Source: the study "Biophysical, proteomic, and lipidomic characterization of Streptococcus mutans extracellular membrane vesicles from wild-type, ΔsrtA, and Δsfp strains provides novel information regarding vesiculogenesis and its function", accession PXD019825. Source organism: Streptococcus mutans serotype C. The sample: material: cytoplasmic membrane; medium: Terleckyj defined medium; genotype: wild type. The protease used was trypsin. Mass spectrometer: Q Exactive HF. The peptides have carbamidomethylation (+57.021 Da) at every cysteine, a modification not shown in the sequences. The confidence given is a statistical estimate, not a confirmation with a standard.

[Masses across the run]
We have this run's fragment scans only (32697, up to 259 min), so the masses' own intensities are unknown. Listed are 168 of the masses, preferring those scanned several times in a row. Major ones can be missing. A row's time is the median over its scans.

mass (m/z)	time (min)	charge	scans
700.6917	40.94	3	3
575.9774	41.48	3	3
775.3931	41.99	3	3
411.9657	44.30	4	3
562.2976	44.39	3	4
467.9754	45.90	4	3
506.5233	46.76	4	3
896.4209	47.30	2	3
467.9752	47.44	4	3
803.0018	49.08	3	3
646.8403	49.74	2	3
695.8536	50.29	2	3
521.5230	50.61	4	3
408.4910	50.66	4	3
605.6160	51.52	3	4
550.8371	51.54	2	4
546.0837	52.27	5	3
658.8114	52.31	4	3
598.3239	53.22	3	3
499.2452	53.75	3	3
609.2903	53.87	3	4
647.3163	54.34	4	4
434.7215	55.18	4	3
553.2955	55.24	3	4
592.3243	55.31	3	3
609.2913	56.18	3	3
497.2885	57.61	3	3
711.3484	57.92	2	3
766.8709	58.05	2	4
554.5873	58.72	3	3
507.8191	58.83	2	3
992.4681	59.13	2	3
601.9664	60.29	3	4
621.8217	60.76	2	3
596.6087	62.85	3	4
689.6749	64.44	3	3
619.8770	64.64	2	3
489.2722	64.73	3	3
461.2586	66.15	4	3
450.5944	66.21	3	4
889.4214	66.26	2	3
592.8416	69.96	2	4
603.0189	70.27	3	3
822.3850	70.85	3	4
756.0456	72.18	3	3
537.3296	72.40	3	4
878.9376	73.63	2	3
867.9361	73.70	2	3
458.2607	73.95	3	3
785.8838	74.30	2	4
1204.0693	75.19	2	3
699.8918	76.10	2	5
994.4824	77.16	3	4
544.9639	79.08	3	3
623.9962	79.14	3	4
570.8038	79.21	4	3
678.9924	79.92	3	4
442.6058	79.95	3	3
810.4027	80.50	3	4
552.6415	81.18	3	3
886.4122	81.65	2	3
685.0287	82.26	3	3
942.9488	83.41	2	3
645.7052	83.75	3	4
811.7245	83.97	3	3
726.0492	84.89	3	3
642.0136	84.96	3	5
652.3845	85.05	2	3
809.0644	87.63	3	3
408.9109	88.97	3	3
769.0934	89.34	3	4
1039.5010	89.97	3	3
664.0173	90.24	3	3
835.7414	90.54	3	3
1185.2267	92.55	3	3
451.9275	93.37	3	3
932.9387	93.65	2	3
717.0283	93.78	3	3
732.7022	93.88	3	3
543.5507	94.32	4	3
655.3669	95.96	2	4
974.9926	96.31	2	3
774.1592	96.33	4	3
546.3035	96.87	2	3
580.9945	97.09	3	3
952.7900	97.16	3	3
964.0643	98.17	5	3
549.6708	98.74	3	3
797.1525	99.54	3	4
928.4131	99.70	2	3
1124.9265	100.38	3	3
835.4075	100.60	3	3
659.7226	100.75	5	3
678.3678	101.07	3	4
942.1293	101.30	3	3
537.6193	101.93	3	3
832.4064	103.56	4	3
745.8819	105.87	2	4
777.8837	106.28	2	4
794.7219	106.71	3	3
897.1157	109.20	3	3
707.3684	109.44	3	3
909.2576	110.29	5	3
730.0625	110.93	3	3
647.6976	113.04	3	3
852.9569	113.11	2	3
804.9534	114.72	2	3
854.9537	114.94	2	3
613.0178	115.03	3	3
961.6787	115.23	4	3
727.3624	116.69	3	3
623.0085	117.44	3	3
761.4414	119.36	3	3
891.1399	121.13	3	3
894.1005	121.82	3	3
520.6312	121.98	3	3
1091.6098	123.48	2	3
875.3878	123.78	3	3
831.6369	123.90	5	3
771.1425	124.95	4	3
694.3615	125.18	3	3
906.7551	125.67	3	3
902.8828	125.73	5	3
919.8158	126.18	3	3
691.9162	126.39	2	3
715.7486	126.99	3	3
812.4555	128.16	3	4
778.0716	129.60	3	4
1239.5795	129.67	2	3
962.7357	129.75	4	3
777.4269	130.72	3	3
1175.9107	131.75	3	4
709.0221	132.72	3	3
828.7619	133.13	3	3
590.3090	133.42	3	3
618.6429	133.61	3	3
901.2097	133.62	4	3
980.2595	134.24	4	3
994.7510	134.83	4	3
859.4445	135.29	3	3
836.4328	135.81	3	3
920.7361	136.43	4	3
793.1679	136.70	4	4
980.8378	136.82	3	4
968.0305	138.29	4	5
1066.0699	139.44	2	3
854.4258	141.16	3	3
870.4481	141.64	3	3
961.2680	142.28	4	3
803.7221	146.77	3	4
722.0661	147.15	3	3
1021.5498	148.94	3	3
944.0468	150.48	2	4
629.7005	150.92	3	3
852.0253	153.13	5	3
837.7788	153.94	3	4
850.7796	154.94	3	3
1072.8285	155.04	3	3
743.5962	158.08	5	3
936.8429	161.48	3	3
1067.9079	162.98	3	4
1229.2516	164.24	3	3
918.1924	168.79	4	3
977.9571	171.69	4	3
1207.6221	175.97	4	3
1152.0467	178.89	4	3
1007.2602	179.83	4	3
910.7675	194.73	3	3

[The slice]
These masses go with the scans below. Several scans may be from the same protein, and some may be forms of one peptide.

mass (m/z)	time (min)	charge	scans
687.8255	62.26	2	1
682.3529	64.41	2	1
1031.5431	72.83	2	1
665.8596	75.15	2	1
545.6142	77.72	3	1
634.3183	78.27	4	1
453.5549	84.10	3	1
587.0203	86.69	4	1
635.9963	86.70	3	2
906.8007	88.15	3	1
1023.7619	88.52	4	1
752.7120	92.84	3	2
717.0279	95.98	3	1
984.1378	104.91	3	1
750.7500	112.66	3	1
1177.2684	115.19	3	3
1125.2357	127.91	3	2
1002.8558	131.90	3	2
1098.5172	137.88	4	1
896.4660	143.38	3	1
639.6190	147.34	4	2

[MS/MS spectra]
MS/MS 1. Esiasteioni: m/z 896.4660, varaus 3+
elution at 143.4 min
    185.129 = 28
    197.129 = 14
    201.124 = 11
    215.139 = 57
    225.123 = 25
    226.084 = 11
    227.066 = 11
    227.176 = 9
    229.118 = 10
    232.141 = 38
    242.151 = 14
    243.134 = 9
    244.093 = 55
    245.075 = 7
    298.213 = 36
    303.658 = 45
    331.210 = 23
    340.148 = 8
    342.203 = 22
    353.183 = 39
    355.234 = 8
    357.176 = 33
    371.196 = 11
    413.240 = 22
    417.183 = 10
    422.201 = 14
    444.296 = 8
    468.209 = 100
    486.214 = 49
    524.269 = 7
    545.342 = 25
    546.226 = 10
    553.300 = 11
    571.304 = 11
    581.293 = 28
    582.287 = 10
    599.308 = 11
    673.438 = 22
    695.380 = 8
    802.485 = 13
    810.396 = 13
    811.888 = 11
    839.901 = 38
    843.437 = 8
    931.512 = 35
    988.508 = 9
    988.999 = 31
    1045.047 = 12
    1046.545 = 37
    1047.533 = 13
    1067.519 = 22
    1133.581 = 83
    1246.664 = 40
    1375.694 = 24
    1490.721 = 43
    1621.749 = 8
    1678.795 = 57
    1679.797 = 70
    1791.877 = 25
Assignment: ELQDIIAILGMDELSDEEKTLVGR
Posterior probability: 0.99
Also possible: none found
Protein: ATP synthase subunit beta (atpD, P95789)
Interpreted peaks:
b4-H2O: 468.209
y10: 1133.581
y15 isotope: 1679.797
y15: 1678.795
a2: 215.139
int. QD: 244.093
b4: 486.214
y13: 1490.721
y11: 1246.664
b3-H2O: 353.183
y2: 232.141
y15++: 839.901
y9: 1046.545
int. IIA: 298.213
y8: 931.512
int. LQD: 357.176
b5-H2O: 581.293
int. IA: 185.129
y16: 1791.877
b2-H2O: 225.123
y5: 545.342
y12: 1375.694
y3: 331.210
y6: 673.438
int. DIIA: 413.240
int. DII: 342.203
int. LQ: 242.151
y7: 802.485
y19++: 1045.047
int. DE-H2O: 227.066
b5: 599.308
b3: 371.196
int. LS: 201.124
int. LGMD: 417.183
b5-NH3: 582.287
int. DI: 229.118
int. II: 227.176
b2: 243.134
y18++: 988.508
y4: 444.296
y14: 1621.749
int. AILG: 355.234
int. DE: 245.075

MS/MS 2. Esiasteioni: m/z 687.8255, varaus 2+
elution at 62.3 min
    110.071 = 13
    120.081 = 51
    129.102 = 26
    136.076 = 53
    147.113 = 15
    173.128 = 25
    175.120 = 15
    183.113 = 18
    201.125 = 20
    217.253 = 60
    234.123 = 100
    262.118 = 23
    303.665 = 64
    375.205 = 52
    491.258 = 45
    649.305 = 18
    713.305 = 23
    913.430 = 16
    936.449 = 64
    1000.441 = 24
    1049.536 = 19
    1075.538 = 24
Assignment: NFLSTVGNYM(+15.99)GR
Posterior probability: 0.90
Also possible: none found
Protein: Glucosyltransferase (SMU_835, Q8DUR8)
Interpreted peaks:
a2: 234.123
imm. Y: 136.076
b3: 375.205
imm. F: 120.081
int. LS-CO: 173.128
y9: 1000.441
y6: 713.305
b2: 262.118
int. LS: 201.125
y10-CH4SO: 1049.536
int. LS-H2O: 183.113
y6-CH4SO: 649.305
y8: 913.430
y1: 175.120

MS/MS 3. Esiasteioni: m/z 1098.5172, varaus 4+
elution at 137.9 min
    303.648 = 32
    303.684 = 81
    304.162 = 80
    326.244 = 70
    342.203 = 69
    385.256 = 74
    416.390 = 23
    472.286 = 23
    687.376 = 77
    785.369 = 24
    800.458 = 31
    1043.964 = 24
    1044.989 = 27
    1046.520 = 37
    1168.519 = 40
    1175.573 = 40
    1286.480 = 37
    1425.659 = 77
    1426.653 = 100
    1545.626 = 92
Assignment: MFHFYNTNLSSGYIDYPNLTETELISYEDMLNTSLPR with an M+2 precursor
Posterior probability: 0.55
Also possible: none found
Protein: Glucosyltransferase (SMU_835, Q8DUR8), if the peptide is right
Interpreted peaks:
y12 isotope: 1426.653
b13-NH3: 1545.626
y12: 1425.659
y6: 687.376
y3: 385.256
b9: 1168.519
y10: 1175.573
y9: 1046.520
y7: 800.458
y4: 472.286

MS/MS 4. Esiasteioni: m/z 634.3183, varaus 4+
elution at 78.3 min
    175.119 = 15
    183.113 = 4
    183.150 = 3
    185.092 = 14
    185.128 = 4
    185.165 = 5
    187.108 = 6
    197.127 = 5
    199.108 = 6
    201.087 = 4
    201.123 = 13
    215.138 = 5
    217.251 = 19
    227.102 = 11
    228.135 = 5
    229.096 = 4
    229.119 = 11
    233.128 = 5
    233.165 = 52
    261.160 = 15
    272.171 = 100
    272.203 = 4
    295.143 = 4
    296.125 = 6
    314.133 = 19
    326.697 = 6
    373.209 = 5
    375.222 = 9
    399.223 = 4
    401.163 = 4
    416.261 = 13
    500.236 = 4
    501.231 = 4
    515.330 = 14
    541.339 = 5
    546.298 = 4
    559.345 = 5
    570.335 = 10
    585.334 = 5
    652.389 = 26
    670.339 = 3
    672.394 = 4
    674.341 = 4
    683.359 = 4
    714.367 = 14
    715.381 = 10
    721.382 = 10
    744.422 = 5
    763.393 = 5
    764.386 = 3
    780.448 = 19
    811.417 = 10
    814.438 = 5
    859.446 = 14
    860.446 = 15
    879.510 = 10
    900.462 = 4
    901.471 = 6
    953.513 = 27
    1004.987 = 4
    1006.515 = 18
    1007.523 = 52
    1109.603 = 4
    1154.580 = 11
Assignment: SPEIVGQEHYDVATEVQHVLQR
Posterior probability: 0.90
Also possible: none found
Protein: ATP synthase subunit beta (atpD, P95789)
Interpreted peaks:
y5: 652.389
y6: 780.448
b3: 314.133
y1: 175.119
b2: 185.092
y4: 515.330
y3: 416.261
y7: 879.510
y5++: 326.697
b3-H2O: 296.125
y17++: 1004.987
int. EIVG: 399.223
y9-H2O++: 546.298
y9: 1109.603
y17+++: 670.339

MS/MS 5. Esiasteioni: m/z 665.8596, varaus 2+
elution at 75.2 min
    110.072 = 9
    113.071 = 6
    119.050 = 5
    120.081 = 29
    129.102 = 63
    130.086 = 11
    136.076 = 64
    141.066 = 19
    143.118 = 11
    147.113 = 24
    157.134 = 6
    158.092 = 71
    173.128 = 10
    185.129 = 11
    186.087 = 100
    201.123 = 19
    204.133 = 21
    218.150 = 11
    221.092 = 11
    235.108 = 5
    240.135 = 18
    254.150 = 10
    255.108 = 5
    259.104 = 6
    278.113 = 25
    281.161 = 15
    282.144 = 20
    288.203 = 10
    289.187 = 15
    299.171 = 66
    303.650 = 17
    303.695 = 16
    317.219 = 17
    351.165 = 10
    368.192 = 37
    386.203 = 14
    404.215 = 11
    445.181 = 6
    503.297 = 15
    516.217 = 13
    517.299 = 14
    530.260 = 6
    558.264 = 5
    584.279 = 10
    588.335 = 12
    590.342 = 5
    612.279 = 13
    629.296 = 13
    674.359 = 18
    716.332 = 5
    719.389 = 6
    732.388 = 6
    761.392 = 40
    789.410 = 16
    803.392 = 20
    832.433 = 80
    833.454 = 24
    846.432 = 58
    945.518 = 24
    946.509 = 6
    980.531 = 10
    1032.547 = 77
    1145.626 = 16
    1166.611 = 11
Assignment: NAISIASGNWLGK
Posterior probability: 0.99
Also possible: none found
Protein: Glucosyltransferase (SMU_835, Q8DUR8)
Interpreted peaks:
b2: 186.087
y8: 832.433
y10: 1032.547
a2: 158.092
b3: 299.171
y1-H2O: 129.102
y7: 761.392
b4-H2O: 368.192
y9: 945.518
y1: 147.113
y2: 204.133
b3-NH3: 282.144
int. IS: 201.123
y6: 674.359
y3: 317.219
y11: 1145.626
y4: 503.297
b3-H2O: 281.161
b4: 386.203
int. AI: 185.129
y1-NH3: 130.086
int. IS-CO: 173.128
int. AI-CO: 157.134
int. SGN: 259.104
int. SGNW: 445.181

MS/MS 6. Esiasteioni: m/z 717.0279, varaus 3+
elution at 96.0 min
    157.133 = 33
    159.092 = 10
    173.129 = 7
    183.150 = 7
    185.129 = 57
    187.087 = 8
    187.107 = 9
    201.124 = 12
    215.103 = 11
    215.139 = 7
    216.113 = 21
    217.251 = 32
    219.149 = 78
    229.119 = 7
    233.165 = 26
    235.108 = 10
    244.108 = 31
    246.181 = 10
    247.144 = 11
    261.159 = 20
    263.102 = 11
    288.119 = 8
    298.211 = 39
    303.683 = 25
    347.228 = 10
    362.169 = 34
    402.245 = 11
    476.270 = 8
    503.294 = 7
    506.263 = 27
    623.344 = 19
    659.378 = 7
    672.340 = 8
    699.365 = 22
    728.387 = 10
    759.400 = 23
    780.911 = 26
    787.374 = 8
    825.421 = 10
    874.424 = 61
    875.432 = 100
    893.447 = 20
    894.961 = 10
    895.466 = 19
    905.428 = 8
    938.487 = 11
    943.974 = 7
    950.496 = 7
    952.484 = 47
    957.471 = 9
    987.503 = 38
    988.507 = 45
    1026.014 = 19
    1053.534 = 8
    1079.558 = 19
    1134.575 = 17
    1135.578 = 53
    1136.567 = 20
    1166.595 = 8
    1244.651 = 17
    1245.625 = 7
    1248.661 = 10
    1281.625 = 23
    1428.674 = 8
Assignment: no peptide assigned
Some peaks fit a peptide that may have been co-isolated: AIIFIDEIDAVGR (2+), giving b2 185.129, b3 298.211, y4 402.245, y7 759.400, y8 874.424, y10 1134.575

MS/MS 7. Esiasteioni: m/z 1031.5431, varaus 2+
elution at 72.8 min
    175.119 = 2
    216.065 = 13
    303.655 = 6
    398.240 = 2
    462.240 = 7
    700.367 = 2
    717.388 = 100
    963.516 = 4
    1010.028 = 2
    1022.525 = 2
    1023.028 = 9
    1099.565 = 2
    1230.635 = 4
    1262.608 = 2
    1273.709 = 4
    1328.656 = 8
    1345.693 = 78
Assignment: RLTQMGIYPAVDPLASSSR
Posterior probability: 0.60
Also possible: none found
Protein: ATP synthase subunit beta (atpD, P95789), if the peptide is right
Interpreted peaks:
y7: 717.388
b12: 1345.693
parent-NH3++: 1023.028
b12-NH3: 1328.656
b8: 963.516
y7-NH3: 700.367
y1: 175.119
y11: 1099.565

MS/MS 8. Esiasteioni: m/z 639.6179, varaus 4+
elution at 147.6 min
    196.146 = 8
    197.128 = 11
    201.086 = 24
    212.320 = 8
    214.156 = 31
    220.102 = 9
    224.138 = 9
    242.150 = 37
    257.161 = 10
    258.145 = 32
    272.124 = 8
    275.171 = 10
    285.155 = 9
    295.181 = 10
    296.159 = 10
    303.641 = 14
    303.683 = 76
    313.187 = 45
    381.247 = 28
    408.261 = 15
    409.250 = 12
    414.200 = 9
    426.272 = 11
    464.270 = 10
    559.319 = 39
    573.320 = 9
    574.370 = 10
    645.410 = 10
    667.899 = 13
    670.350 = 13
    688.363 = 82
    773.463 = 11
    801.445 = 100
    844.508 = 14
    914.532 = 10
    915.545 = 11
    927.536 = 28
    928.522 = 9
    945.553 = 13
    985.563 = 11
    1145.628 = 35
Assignment: QIAIPILHIAQATAEALLENGIQK
Posterior probability: 0.45
Also possible: QIAIPILHIAQATAEAILENGIQK (0.45)
The I/L forms fit the peaks equally well.
Protein: Amino acid recemase (SMU_54, Q8DWJ1)
Interpreted peaks (first sequence):
y7: 801.445
y6: 688.363
b3: 313.187
y5: 559.319
b2: 242.150
y2-NH3: 258.145
a2: 214.156
int. AE: 201.086
b4-H2O: 408.261
y6-H2O: 670.350
b4: 426.272
y9: 985.563
y2-H2O: 257.161
y2: 275.171
b3-NH3: 296.159
y8: 914.532
b3-H2O: 295.181
int. PILHI: 574.370
int. PILHIA: 645.410
int. LENG: 414.200
int. NGI: 285.155
b2-H2O: 224.138
int. AEA: 272.124

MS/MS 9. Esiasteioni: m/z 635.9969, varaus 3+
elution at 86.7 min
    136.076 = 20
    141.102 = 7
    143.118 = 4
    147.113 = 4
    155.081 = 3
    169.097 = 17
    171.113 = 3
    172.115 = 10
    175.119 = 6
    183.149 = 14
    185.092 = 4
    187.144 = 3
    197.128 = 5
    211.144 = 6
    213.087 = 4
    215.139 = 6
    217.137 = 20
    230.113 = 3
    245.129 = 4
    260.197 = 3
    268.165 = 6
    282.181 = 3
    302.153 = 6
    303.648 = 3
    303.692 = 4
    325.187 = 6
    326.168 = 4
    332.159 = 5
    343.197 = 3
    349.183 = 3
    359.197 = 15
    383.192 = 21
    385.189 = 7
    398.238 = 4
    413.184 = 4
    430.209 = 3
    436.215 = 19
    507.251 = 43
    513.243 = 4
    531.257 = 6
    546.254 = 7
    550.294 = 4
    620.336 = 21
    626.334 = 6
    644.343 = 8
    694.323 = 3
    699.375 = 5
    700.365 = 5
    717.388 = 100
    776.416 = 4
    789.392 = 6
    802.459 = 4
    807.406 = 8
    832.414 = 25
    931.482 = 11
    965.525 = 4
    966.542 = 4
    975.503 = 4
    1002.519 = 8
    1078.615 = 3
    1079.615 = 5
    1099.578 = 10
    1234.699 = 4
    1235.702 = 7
Assignment: LTQMGIYPAVDPLASSSR
Posterior probability: 0.99
Also possible: none found
Protein: ATP synthase subunit beta (atpD, P95789)
Interpreted peaks:
y7: 717.388
y5: 507.251
y8: 832.414
int. PAVD: 383.192
y6: 620.336
imm. Y: 136.076
y4: 436.215
int. PA: 169.097
y7++: 359.197
int. PL-CO: 183.149
y9: 931.482
y11: 1099.578
y10: 1002.519
b7: 807.406
b6: 644.343
int. PA-CO: 141.102
int. PL: 211.144
b5: 531.257
b3-H2O: 325.187
int. PAV: 268.165
b2: 215.139
b6-H2O: 626.334
y1: 175.119
b7-H2O: 789.392
b2-H2O: 197.128
y7-H2O: 699.375
y7-NH3: 700.365
y3-NH3: 332.159
int. DP: 213.087
b3-NH3: 326.168
int. GI-CO: 143.118
b5-H2O: 513.243
y11++: 550.294
int. DP-CO: 185.092
b9: 975.503
int. TQ: 230.113
int. GI: 171.113
a2: 187.144
b3: 343.197
int. QMGI: 430.209
int. PLA: 282.181
y3: 349.183
Further peaks fit a co-eluting peptide: MLGPTGIGVLYGKEDILK (3+), giving y1 147.113, b2 245.129, y2 260.197, b3 302.153, y8 965.525, y9 1078.615, y11 1234.699

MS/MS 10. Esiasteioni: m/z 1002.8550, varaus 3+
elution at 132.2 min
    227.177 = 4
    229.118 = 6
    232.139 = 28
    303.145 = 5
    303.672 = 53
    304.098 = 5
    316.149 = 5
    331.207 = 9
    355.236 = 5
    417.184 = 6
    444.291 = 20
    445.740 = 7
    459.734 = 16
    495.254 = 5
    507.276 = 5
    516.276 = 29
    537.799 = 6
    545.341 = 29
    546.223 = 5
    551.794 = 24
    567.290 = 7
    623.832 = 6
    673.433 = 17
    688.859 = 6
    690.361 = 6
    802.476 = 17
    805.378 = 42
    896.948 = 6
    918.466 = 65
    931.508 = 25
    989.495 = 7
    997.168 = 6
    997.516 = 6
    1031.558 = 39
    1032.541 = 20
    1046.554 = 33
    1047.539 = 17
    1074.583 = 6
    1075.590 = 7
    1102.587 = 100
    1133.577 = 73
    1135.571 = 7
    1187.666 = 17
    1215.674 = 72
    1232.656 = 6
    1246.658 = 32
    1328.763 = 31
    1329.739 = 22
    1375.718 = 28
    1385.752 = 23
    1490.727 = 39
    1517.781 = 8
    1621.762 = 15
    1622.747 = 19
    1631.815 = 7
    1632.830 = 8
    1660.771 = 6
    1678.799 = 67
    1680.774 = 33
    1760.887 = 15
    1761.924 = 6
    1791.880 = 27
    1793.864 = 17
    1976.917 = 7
Against scan 1, the neutral mass is about 319.17 Da heavier. Recurring here: scan 1's y9, y10, y11, y12, y13, y14, y15 and y16. Shifted by that mass: scan 1's b3 to 690.361 (b5 here), b4 to 805.378 (b6 here), b5 to 918.466 (b7 here).
Assignment: YRELQDIIAILGMDELSDEEKTLVGR
Posterior probability: 0.99
Also possible: none found
Protein: ATP synthase subunit beta (atpD, P95789)
Interpreted peaks:
b9: 1102.587
y10: 1133.577
b10: 1215.674
y15: 1678.799
b7: 918.466
b6: 805.378
b8: 1031.558
y13: 1490.727
y9: 1046.554
y11: 1246.658
b11: 1328.763
b8++: 516.276
y5: 545.341
y12: 1375.718
y2: 232.139
y16: 1791.880
y8: 931.508
b9++: 551.794
b12: 1385.752
y4: 444.291
y6: 673.433
y7: 802.476
b7++: 459.734
b15: 1760.887
y14: 1621.762
y3: 331.207
b14 isotope: 1632.830
y10++: 567.290
b14: 1631.815
int. DI: 229.118
parent-NH3+++: 997.168
y15-H2O: 1660.771
y11++: 623.832
b5: 690.361
b8-H2O++: 507.276
b2-NH3: 303.145
int. LSD: 316.149
int. II: 227.177

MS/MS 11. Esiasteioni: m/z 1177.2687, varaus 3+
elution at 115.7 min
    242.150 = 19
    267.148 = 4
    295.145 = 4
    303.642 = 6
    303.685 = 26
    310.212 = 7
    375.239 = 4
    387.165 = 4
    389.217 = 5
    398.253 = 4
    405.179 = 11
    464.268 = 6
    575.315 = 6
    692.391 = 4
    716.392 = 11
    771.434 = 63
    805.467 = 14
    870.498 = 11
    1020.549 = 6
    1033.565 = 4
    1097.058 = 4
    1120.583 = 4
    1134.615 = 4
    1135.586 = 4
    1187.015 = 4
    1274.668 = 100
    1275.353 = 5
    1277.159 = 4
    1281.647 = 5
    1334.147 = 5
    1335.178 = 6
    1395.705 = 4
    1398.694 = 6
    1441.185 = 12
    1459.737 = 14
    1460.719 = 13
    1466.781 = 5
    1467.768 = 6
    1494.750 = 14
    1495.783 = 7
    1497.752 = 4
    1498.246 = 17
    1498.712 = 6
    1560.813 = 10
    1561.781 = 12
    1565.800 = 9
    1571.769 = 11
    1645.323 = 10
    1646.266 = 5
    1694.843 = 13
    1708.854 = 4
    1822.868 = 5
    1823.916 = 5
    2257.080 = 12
Assignment: RIQFFLSQNFNVAEQFTGQPGSYVPVAETVR
Posterior probability: 0.99
Also possible: none found
Protein: ATP synthase subunit beta (atpD, P95789)
Interpreted peaks:
y12: 1274.668
y7: 771.434
int. IQ: 242.150
b6: 805.467
y14: 1459.737
b14: 1694.843
y8: 870.498
y15: 1560.813
b13: 1565.800
b8: 1020.549
y5: 575.315
int. IQF: 389.217
y10: 1120.583
y9: 1033.565
int. FF: 295.145
b11: 1395.705
b3: 398.253
int. FF-CO: 267.148
b9: 1134.615
b5: 692.391
y3: 375.239

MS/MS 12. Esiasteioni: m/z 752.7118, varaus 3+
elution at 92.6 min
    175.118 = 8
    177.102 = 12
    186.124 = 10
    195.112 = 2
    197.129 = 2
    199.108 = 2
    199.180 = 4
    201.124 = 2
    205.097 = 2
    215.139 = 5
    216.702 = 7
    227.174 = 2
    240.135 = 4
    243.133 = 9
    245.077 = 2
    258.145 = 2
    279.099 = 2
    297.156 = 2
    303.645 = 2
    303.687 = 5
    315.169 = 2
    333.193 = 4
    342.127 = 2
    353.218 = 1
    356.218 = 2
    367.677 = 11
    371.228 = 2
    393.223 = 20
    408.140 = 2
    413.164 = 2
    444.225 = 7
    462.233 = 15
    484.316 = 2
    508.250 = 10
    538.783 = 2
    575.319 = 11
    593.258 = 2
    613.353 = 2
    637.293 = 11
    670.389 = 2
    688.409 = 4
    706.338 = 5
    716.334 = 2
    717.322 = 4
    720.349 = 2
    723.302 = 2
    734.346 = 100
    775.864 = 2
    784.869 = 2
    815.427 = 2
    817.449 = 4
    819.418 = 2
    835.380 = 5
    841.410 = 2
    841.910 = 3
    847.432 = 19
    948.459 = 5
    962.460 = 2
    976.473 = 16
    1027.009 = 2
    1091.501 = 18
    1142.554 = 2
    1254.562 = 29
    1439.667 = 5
Assignment: GFKEILEGKYDELPEDAFR
Posterior probability: 0.99
Also possible: none found
Protein: ATP synthase subunit beta (atpD, P95789)
Interpreted peaks:
y6: 734.346
y10: 1254.562
y3: 393.223
y7: 847.432
y9: 1091.501
y8: 976.473
b4: 462.233
a2: 177.102
y6++: 367.677
y5: 637.293
b5: 575.319
int. GK: 186.124
y4: 508.250
int. EI: 243.133
y1: 175.118
b4-H2O: 444.225
int. EI-CO: 215.139
y12: 1439.667
b3: 333.193
y6-NH3: 717.322
b7: 817.449
b6: 688.409
int. KE-H2O: 240.135
int. IL-CO: 199.180
y14++ isotope: 841.910
y12++: 720.349
int. YDE: 408.140
y16++: 962.460
int. PED: 342.127
int. KEI: 371.228
b2: 205.097
int. KEIL: 484.316
int. EIL: 356.218
y14++: 841.410
int. EGK: 315.169
int. EGK-H2O: 297.156
int. IL: 227.174
y13-H2O++: 775.864
y13++: 784.869
int. KE: 258.145
int. PEDA: 413.164
int. DE: 245.077
b6-H2O: 670.389
y6-H2O: 716.334
int. YD: 279.099
int. KEI-H2O: 353.218

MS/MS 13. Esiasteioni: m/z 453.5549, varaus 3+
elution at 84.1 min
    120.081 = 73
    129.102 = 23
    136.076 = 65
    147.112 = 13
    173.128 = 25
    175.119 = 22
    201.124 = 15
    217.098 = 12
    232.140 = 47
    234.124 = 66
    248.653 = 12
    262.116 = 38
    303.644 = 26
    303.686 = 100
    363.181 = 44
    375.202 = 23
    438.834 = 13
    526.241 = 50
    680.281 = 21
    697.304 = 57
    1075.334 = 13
Against scan 2, this peptide measures about 15.99 Da lighter. Recurring here: that scan's b2, b3 and y1. Shifted by that mass: scan 2's y6 to 697.304.
Assignment: NFLSTVGNYMGR
Posterior probability: 0.99
Also possible: none found
Protein: Glucosyltransferase (SMU_835, Q8DUR8)
Interpreted peaks:
imm. F: 120.081
a2: 234.124
imm. Y: 136.076
y6: 697.304
y4: 526.241
y2: 232.140
y3: 363.181
b2: 262.116
int. LS-CO: 173.128
b3: 375.202
y1: 175.119
y6-NH3: 680.281
int. LS: 201.124

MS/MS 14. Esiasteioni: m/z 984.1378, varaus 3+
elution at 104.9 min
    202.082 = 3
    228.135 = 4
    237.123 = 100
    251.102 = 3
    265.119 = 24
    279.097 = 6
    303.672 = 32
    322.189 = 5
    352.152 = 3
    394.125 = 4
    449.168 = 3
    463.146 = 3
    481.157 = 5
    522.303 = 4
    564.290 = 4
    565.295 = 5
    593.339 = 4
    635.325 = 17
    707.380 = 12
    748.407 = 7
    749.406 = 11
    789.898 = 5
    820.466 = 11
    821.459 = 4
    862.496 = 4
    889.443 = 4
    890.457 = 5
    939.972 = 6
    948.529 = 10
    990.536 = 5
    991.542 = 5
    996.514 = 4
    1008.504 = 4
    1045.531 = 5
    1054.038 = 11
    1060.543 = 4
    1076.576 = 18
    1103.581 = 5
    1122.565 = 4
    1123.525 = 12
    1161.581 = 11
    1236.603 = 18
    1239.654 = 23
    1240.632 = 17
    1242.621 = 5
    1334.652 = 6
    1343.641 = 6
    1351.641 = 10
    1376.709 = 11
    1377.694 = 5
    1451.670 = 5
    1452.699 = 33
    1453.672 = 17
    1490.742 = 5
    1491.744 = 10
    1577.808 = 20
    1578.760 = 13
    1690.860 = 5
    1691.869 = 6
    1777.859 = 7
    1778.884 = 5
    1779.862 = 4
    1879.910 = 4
Assignment: TYSDYDVN(+0.98)LTSLSNHYQQLNASIFR
Posterior probability: 0.70
Also possible: TYSDYDVNLTSLSN(+0.98)HYQQLNASIFR (0.20); TYSDYDVNLTSLSNHYQ(+0.98)QLNASIFR (0.05)
Localization is not certain.
Protein: Glucosyltransferase (SMU_835, Q8DUR8)
Interpreted peaks (first sequence):
a2: 237.123
b2: 265.119
y10: 1239.654
y13: 1577.808
y9: 1076.576
y6: 707.380
y7: 820.466
y11: 1376.709
y18++: 1054.038
y8: 948.529
y16++: 939.972
int. DY: 279.097
y23-H2O++: 1334.652
y14 isotope: 1691.869
y23++: 1343.641
y2: 322.189
int. SDYD: 481.157
y19++: 1103.581
y18-NH3++: 1045.531
y12: 1490.742
y14: 1690.860
y21++: 1242.621
y4: 522.303
y17++: 996.514
y5: 593.339
int. LN: 228.135
y15++: 889.443
int. DYD: 394.125
int. YS: 251.102
b4-H2O: 449.168
b3: 352.152
int. SN: 202.082

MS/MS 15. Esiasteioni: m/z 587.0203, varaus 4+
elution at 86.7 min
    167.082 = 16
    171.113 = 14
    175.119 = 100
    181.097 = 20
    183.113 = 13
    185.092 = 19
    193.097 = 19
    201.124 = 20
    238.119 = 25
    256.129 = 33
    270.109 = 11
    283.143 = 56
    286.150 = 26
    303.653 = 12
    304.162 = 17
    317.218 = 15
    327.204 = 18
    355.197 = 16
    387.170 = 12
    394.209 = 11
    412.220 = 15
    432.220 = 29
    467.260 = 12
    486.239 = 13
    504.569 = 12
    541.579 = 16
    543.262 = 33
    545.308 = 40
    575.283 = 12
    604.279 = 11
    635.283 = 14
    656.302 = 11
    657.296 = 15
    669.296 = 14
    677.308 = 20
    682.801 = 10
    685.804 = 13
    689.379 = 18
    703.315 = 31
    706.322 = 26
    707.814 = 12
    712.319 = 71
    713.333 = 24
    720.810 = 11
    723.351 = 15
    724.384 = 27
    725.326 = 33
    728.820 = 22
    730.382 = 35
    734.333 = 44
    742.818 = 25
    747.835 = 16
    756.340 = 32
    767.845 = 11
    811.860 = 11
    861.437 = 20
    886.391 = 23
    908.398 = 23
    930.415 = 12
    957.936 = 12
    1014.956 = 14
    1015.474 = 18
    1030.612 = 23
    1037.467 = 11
Assignment: MPSAVGYQPTLATEMGQLQER with a calcium ion in place of two protons (+37.947 Da); the site is not settled
Posterior probability: 0.90
Also possible: none found
Protein: ATP synthase subunit beta (atpD, P95789)
Interpreted peaks:
y1: 175.119
y4: 545.308
y6: 730.382
b6: 543.262
int. PSA: 256.129
y13++: 756.340
y3: 432.220
b7: 706.322
y2-H2O: 286.150
int. PSA-H2O: 238.119
y7: 861.437
y18++: 1015.474
y2: 304.162
y13-NH3++: 747.835
int. PSAV: 355.197
int. PSAVG: 412.220
y11++: 657.296
b5: 486.239
y12++: 707.814
int. PSAVGY: 575.283
y16++: 930.415
b4: 387.170
y14-NH3++: 811.860

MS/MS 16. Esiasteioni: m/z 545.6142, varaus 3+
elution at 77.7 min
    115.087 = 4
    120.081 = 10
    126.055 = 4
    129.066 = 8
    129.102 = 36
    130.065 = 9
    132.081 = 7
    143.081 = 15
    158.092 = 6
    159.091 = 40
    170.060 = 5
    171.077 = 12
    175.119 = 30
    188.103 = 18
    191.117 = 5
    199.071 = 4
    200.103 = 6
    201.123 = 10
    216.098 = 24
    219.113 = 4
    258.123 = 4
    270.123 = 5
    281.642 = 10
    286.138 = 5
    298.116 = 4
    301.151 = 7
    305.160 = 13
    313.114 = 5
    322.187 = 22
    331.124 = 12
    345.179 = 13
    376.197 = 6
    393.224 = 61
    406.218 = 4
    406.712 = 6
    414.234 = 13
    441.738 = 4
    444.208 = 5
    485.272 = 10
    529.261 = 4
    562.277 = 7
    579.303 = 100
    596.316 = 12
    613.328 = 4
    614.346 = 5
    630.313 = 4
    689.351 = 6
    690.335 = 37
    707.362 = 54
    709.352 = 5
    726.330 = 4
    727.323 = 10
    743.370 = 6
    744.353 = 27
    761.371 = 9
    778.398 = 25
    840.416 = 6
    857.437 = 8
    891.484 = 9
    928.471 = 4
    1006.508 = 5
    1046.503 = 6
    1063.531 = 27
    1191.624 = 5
Assignment: NTDIKGDIAQWAFR
Posterior probability: 0.99
Also possible: none found
Protein: Glucosyltransferase (SMU_835, Q8DUR8)
Interpreted peaks:
y4: 579.303
y3: 393.224
y5: 707.362
imm. W: 159.091
y5-NH3: 690.335
y1: 175.119
y9: 1063.531
b7: 744.353
y6: 778.398
b2: 216.098
y2: 322.187
a2: 188.103
int. DIKG: 414.234
y2-NH3: 305.160
y10++: 596.316
b3: 331.124
y4-NH3++: 281.642
imm. F: 120.081
b7-NH3: 727.323
y6-NH3: 761.371
y7: 891.484
b8: 857.437
int. KGD: 301.151
y4-NH3: 562.277
int. AQ: 200.103
y9-NH3: 1046.503
y1-NH3: 158.092
y3-NH3: 376.197
b8-NH3: 840.416
y10: 1191.624
b3-H2O: 313.114
b4: 444.208
y8: 1006.508
int. AF-CO: 191.117
int. GDI: 286.138
b9: 928.471
b2-NH3: 199.071
int. AF: 219.113
int. WA: 258.123

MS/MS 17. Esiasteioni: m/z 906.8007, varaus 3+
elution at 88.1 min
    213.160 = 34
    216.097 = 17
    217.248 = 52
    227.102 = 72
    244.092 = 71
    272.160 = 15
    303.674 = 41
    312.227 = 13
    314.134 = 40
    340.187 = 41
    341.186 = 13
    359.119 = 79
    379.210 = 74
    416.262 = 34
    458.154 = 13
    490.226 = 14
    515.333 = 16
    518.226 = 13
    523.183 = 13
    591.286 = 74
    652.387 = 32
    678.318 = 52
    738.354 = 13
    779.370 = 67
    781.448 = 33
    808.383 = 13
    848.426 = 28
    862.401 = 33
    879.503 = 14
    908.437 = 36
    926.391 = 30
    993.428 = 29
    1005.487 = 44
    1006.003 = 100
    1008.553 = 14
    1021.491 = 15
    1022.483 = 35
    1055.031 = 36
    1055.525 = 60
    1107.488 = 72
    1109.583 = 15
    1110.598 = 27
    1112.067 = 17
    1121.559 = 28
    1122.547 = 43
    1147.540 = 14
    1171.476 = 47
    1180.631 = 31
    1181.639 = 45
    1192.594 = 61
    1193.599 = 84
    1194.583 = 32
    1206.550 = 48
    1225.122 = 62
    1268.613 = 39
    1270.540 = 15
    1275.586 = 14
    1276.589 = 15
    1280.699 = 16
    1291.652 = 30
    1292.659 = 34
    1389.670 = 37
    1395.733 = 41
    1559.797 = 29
Against scan 4, the neutral mass is about 184.14 Da heavier. Recurring here: that scan's y3, y4, y5 and y7.
Assignment: ALSPEIVGQEHYDVATEVQHVLQR
Posterior probability: 0.90
Also possible: none found
Protein: ATP synthase subunit beta (atpD, P95789)
Interpreted peaks:
y10 isotope: 1181.639
y3: 416.262
y5: 652.387
y10: 1180.631
y4: 515.333
b3: 272.160
y8: 1008.553
y7: 879.503

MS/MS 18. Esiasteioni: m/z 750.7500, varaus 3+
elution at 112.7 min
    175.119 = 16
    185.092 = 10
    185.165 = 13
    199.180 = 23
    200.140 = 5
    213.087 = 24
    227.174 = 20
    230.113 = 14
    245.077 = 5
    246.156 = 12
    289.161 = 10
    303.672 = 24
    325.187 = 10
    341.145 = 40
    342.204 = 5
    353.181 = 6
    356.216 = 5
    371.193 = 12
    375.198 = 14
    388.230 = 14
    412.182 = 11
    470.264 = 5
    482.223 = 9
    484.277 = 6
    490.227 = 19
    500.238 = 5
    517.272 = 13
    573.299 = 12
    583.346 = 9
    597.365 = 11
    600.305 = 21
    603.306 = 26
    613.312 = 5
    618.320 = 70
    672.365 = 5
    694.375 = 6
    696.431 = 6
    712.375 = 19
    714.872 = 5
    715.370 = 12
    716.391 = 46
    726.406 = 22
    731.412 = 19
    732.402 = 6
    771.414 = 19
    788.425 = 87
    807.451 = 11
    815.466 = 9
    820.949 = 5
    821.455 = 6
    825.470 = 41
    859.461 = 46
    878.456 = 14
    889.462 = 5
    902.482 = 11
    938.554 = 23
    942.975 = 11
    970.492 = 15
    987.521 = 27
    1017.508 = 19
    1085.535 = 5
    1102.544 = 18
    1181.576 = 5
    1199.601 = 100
Assignment: LLEAGLEVLIPDQAGITEVNR
Posterior probability: 0.99
Also possible: none found
Protein: Amino acid recemase (SMU_54, Q8DWJ1)
Interpreted peaks:
y11: 1199.601
y7: 788.425
y5: 618.320
y8: 859.461
b8: 825.470
int. PDQ: 341.145
y9: 987.521
int. PD: 213.087
a2: 199.180
b9: 938.554
b7: 726.406
y11++: 600.305
b2: 227.174
y10: 1102.544
y1: 175.119
y9-NH3: 970.492
y3: 388.230
y4: 517.272
int. LEAG: 371.193
b6: 597.365
int. PDQA: 412.182
int. PD-CO: 185.092
y2: 289.161
b5: 484.277
int. LEV: 342.204
b3: 356.216
Further peaks fit a co-eluting peptide: KENMVQRPLNFALVDEVDSVLIDEAR (4+), giving y2 246.156, y3 375.198, y4 490.227, y5 603.306, y6 716.391, y7 815.466

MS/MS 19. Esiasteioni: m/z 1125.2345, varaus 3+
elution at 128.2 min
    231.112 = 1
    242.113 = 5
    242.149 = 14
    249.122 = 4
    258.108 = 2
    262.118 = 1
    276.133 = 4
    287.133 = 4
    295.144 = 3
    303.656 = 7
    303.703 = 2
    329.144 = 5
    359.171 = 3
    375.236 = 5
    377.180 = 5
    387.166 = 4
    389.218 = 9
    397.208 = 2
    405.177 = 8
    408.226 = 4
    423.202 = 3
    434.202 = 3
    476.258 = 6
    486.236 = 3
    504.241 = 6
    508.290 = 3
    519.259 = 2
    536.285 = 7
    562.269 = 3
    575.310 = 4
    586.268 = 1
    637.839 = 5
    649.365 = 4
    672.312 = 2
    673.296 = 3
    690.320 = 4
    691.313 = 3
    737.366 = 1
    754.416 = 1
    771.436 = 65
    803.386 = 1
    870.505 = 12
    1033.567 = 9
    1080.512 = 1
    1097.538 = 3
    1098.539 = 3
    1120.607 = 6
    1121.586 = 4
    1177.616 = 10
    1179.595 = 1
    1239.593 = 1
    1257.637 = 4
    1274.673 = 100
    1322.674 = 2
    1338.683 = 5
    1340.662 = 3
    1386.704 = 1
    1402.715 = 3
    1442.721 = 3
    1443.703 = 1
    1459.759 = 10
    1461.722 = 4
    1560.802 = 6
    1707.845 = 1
Relative to scan 11, this peptide measures about 156.10 Da lighter. The peaks in common include scan 11's y5, y7, y8, y9, y10, y12, y14 and y15. Moved by the same mass: scan 11's b3 to 242.149 (b2 here), b5 to 536.285 (b4 here), b6 to 649.365 (b5 here), b11 to 1239.593 (b10 here).
Assignment: IQFFLSQNFNVAEQFTGQPGSYVPVAETVR
Posterior probability: 0.99
Also possible: none found
Protein: ATP synthase subunit beta (atpD, P95789)
Interpreted peaks:
y12: 1274.673
y7: 771.436
b2: 242.149
y8: 870.505
y14: 1459.759
y11: 1177.616
y9: 1033.567
b3: 389.218
int. EQF: 405.177
b4: 536.285
y15: 1560.802
y10: 1120.607
int. QFT: 377.180
y3: 375.236
int. PGS: 242.113
b11: 1338.683
int. AEQ: 329.144
y12++: 637.839
b5: 649.365
y5: 575.310
int. EQF-H2O: 387.166
int. QF: 276.133
y12-NH3: 1257.637
int. TGQ: 287.133
int. FT: 249.122
int. FFL: 408.226
int. QFF: 423.202
int. FF: 295.144
y13: 1402.715
int. QFT-H2O: 359.171
y14-NH3: 1442.721
y9-H2O++: 508.290
int. QFTG: 434.202
b4-NH3: 519.259
int. EQ: 258.108
int. PVAE: 397.208
b10: 1239.593
int. FT-H2O: 231.112
y16: 1707.845
int. NF: 262.118
y7-NH3: 754.416

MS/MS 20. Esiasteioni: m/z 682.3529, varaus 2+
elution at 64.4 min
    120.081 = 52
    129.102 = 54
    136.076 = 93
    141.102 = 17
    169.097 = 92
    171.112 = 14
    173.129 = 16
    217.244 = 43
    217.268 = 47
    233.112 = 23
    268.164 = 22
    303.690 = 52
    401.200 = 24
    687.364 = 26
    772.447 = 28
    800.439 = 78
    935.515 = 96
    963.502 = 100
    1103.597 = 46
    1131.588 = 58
Assignment: RLTQMGIYPAVD
Posterior probability: 0.85
Also possible: none found
Protein: ATP synthase subunit beta (atpD, P95789)
Interpreted peaks:
b8: 963.502
imm. Y: 136.076
int. PA: 169.097
b7: 800.439
b10: 1131.588
a10: 1103.597
a7: 772.447
b6: 687.364
y4: 401.200
y2: 233.112
int. PAV: 268.164
int. PA-CO: 141.102
int. GI: 171.112

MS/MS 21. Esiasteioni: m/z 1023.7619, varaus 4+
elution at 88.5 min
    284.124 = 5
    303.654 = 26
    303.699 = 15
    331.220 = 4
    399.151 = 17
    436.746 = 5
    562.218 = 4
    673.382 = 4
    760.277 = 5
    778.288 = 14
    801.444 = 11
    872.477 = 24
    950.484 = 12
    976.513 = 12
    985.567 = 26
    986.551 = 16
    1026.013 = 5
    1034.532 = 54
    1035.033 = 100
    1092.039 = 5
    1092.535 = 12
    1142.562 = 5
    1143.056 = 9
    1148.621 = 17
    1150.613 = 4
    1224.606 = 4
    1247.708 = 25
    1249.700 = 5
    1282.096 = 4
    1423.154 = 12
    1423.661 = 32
Assignment: KGSVTSIQAIYVPADDYTDPAPATAFAHLDSTTNLERR
Posterior probability: 0.90
Also possible: none found
Protein: ATP synthase subunit beta (atpD, P95789)
Interpreted peaks:
y19++ isotope: 1035.033
y19++: 1034.532
y26++ isotope: 1423.661
b10: 985.567
b12: 1247.708
b9: 872.477
b11: 1148.621
int. PADD: 399.151
y8: 976.513
y26++: 1423.154
y17++: 950.484
b8: 801.444
y21++ isotope: 1143.056
int. PAD: 284.124
y21++: 1142.562
b9++: 436.746
y20++: 1092.039
y19-NH3++: 1026.013
y2: 331.220
b7: 673.382

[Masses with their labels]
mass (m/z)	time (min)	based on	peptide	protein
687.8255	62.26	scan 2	NFLSTVGNYM(+15.99)GR	Glucosyltransferase (Q8DUR8)
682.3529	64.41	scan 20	RLTQMGIYPAVD	atpD
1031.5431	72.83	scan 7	RLTQMGIYPAVDPLASSSR (uncertain)	atpD, if the peptide is right
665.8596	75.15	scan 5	NAISIASGNWLGK	Glucosyltransferase (Q8DUR8)
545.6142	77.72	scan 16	NTDIKGDIAQWAFR	Glucosyltransferase (Q8DUR8)
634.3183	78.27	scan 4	SPEIVGQEHYDVATEVQHVLQR	atpD
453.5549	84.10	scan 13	NFLSTVGNYMGR	Glucosyltransferase (Q8DUR8)
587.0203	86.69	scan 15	MPSAVGYQPTLATEMGQLQER with a calcium ion in place of two protons (+37.947 Da); the site is not settled	atpD
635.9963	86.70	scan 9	LTQMGIYPAVDPLASSSR	atpD
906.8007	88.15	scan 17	ALSPEIVGQEHYDVATEVQHVLQR	atpD
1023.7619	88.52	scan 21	KGSVTSIQAIYVPADDYTDPAPATAFAHLDSTTNLERR	atpD
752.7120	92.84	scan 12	GFKEILEGKYDELPEDAFR	atpD
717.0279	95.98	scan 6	no label	-
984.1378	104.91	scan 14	TYSDYDVN(+0.98)LTSLSNHYQQLNASIFR (site uncertain)	Glucosyltransferase (Q8DUR8)
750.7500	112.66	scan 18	LLEAGLEVLIPDQAGITEVNR	Amino acid recemase (Q8DWJ1)
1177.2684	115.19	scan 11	RIQFFLSQNFNVAEQFTGQPGSYVPVAETVR	atpD
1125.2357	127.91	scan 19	IQFFLSQNFNVAEQFTGQPGSYVPVAETVR	atpD
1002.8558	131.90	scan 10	YRELQDIIAILGMDELSDEEKTLVGR	atpD
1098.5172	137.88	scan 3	MFHFYNTNLSSGYIDYPNLTETELISYEDMLNTSLPR with an M+2 precursor (uncertain)	Glucosyltransferase (Q8DUR8), if the peptide is right
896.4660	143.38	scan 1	ELQDIIAILGMDELSDEEKTLVGR	atpD
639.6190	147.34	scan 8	QIAIPILHIAQATAEALLENGIQK (I or L uncertain)	Amino acid recemase (Q8DWJ1)

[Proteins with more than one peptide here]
- Scans 1, 4, 9, 10, 11, 12, 15, 17, 19, 20 and 21: 11 peptides of ATP synthase subunit beta (atpD, P95789). These scans cover residues 268-288, 294-399 and 402-451 of its 468 residues. Scan 7 may belong here too.
- Scans 2, 5, 13, 14 and 16: 4 peptides of Glucosyltransferase (SMU_835, Q8DUR8). These scans cover residues 49-61, 315-328, 447-471 and 589-600 of its 603 residues. Scan 3 may belong here too.
- Scans 8 and 18: 2 peptides of Amino acid recemase (SMU_54, Q8DWJ1). These scans cover residues 96-119 and 138-158 of its 230 residues.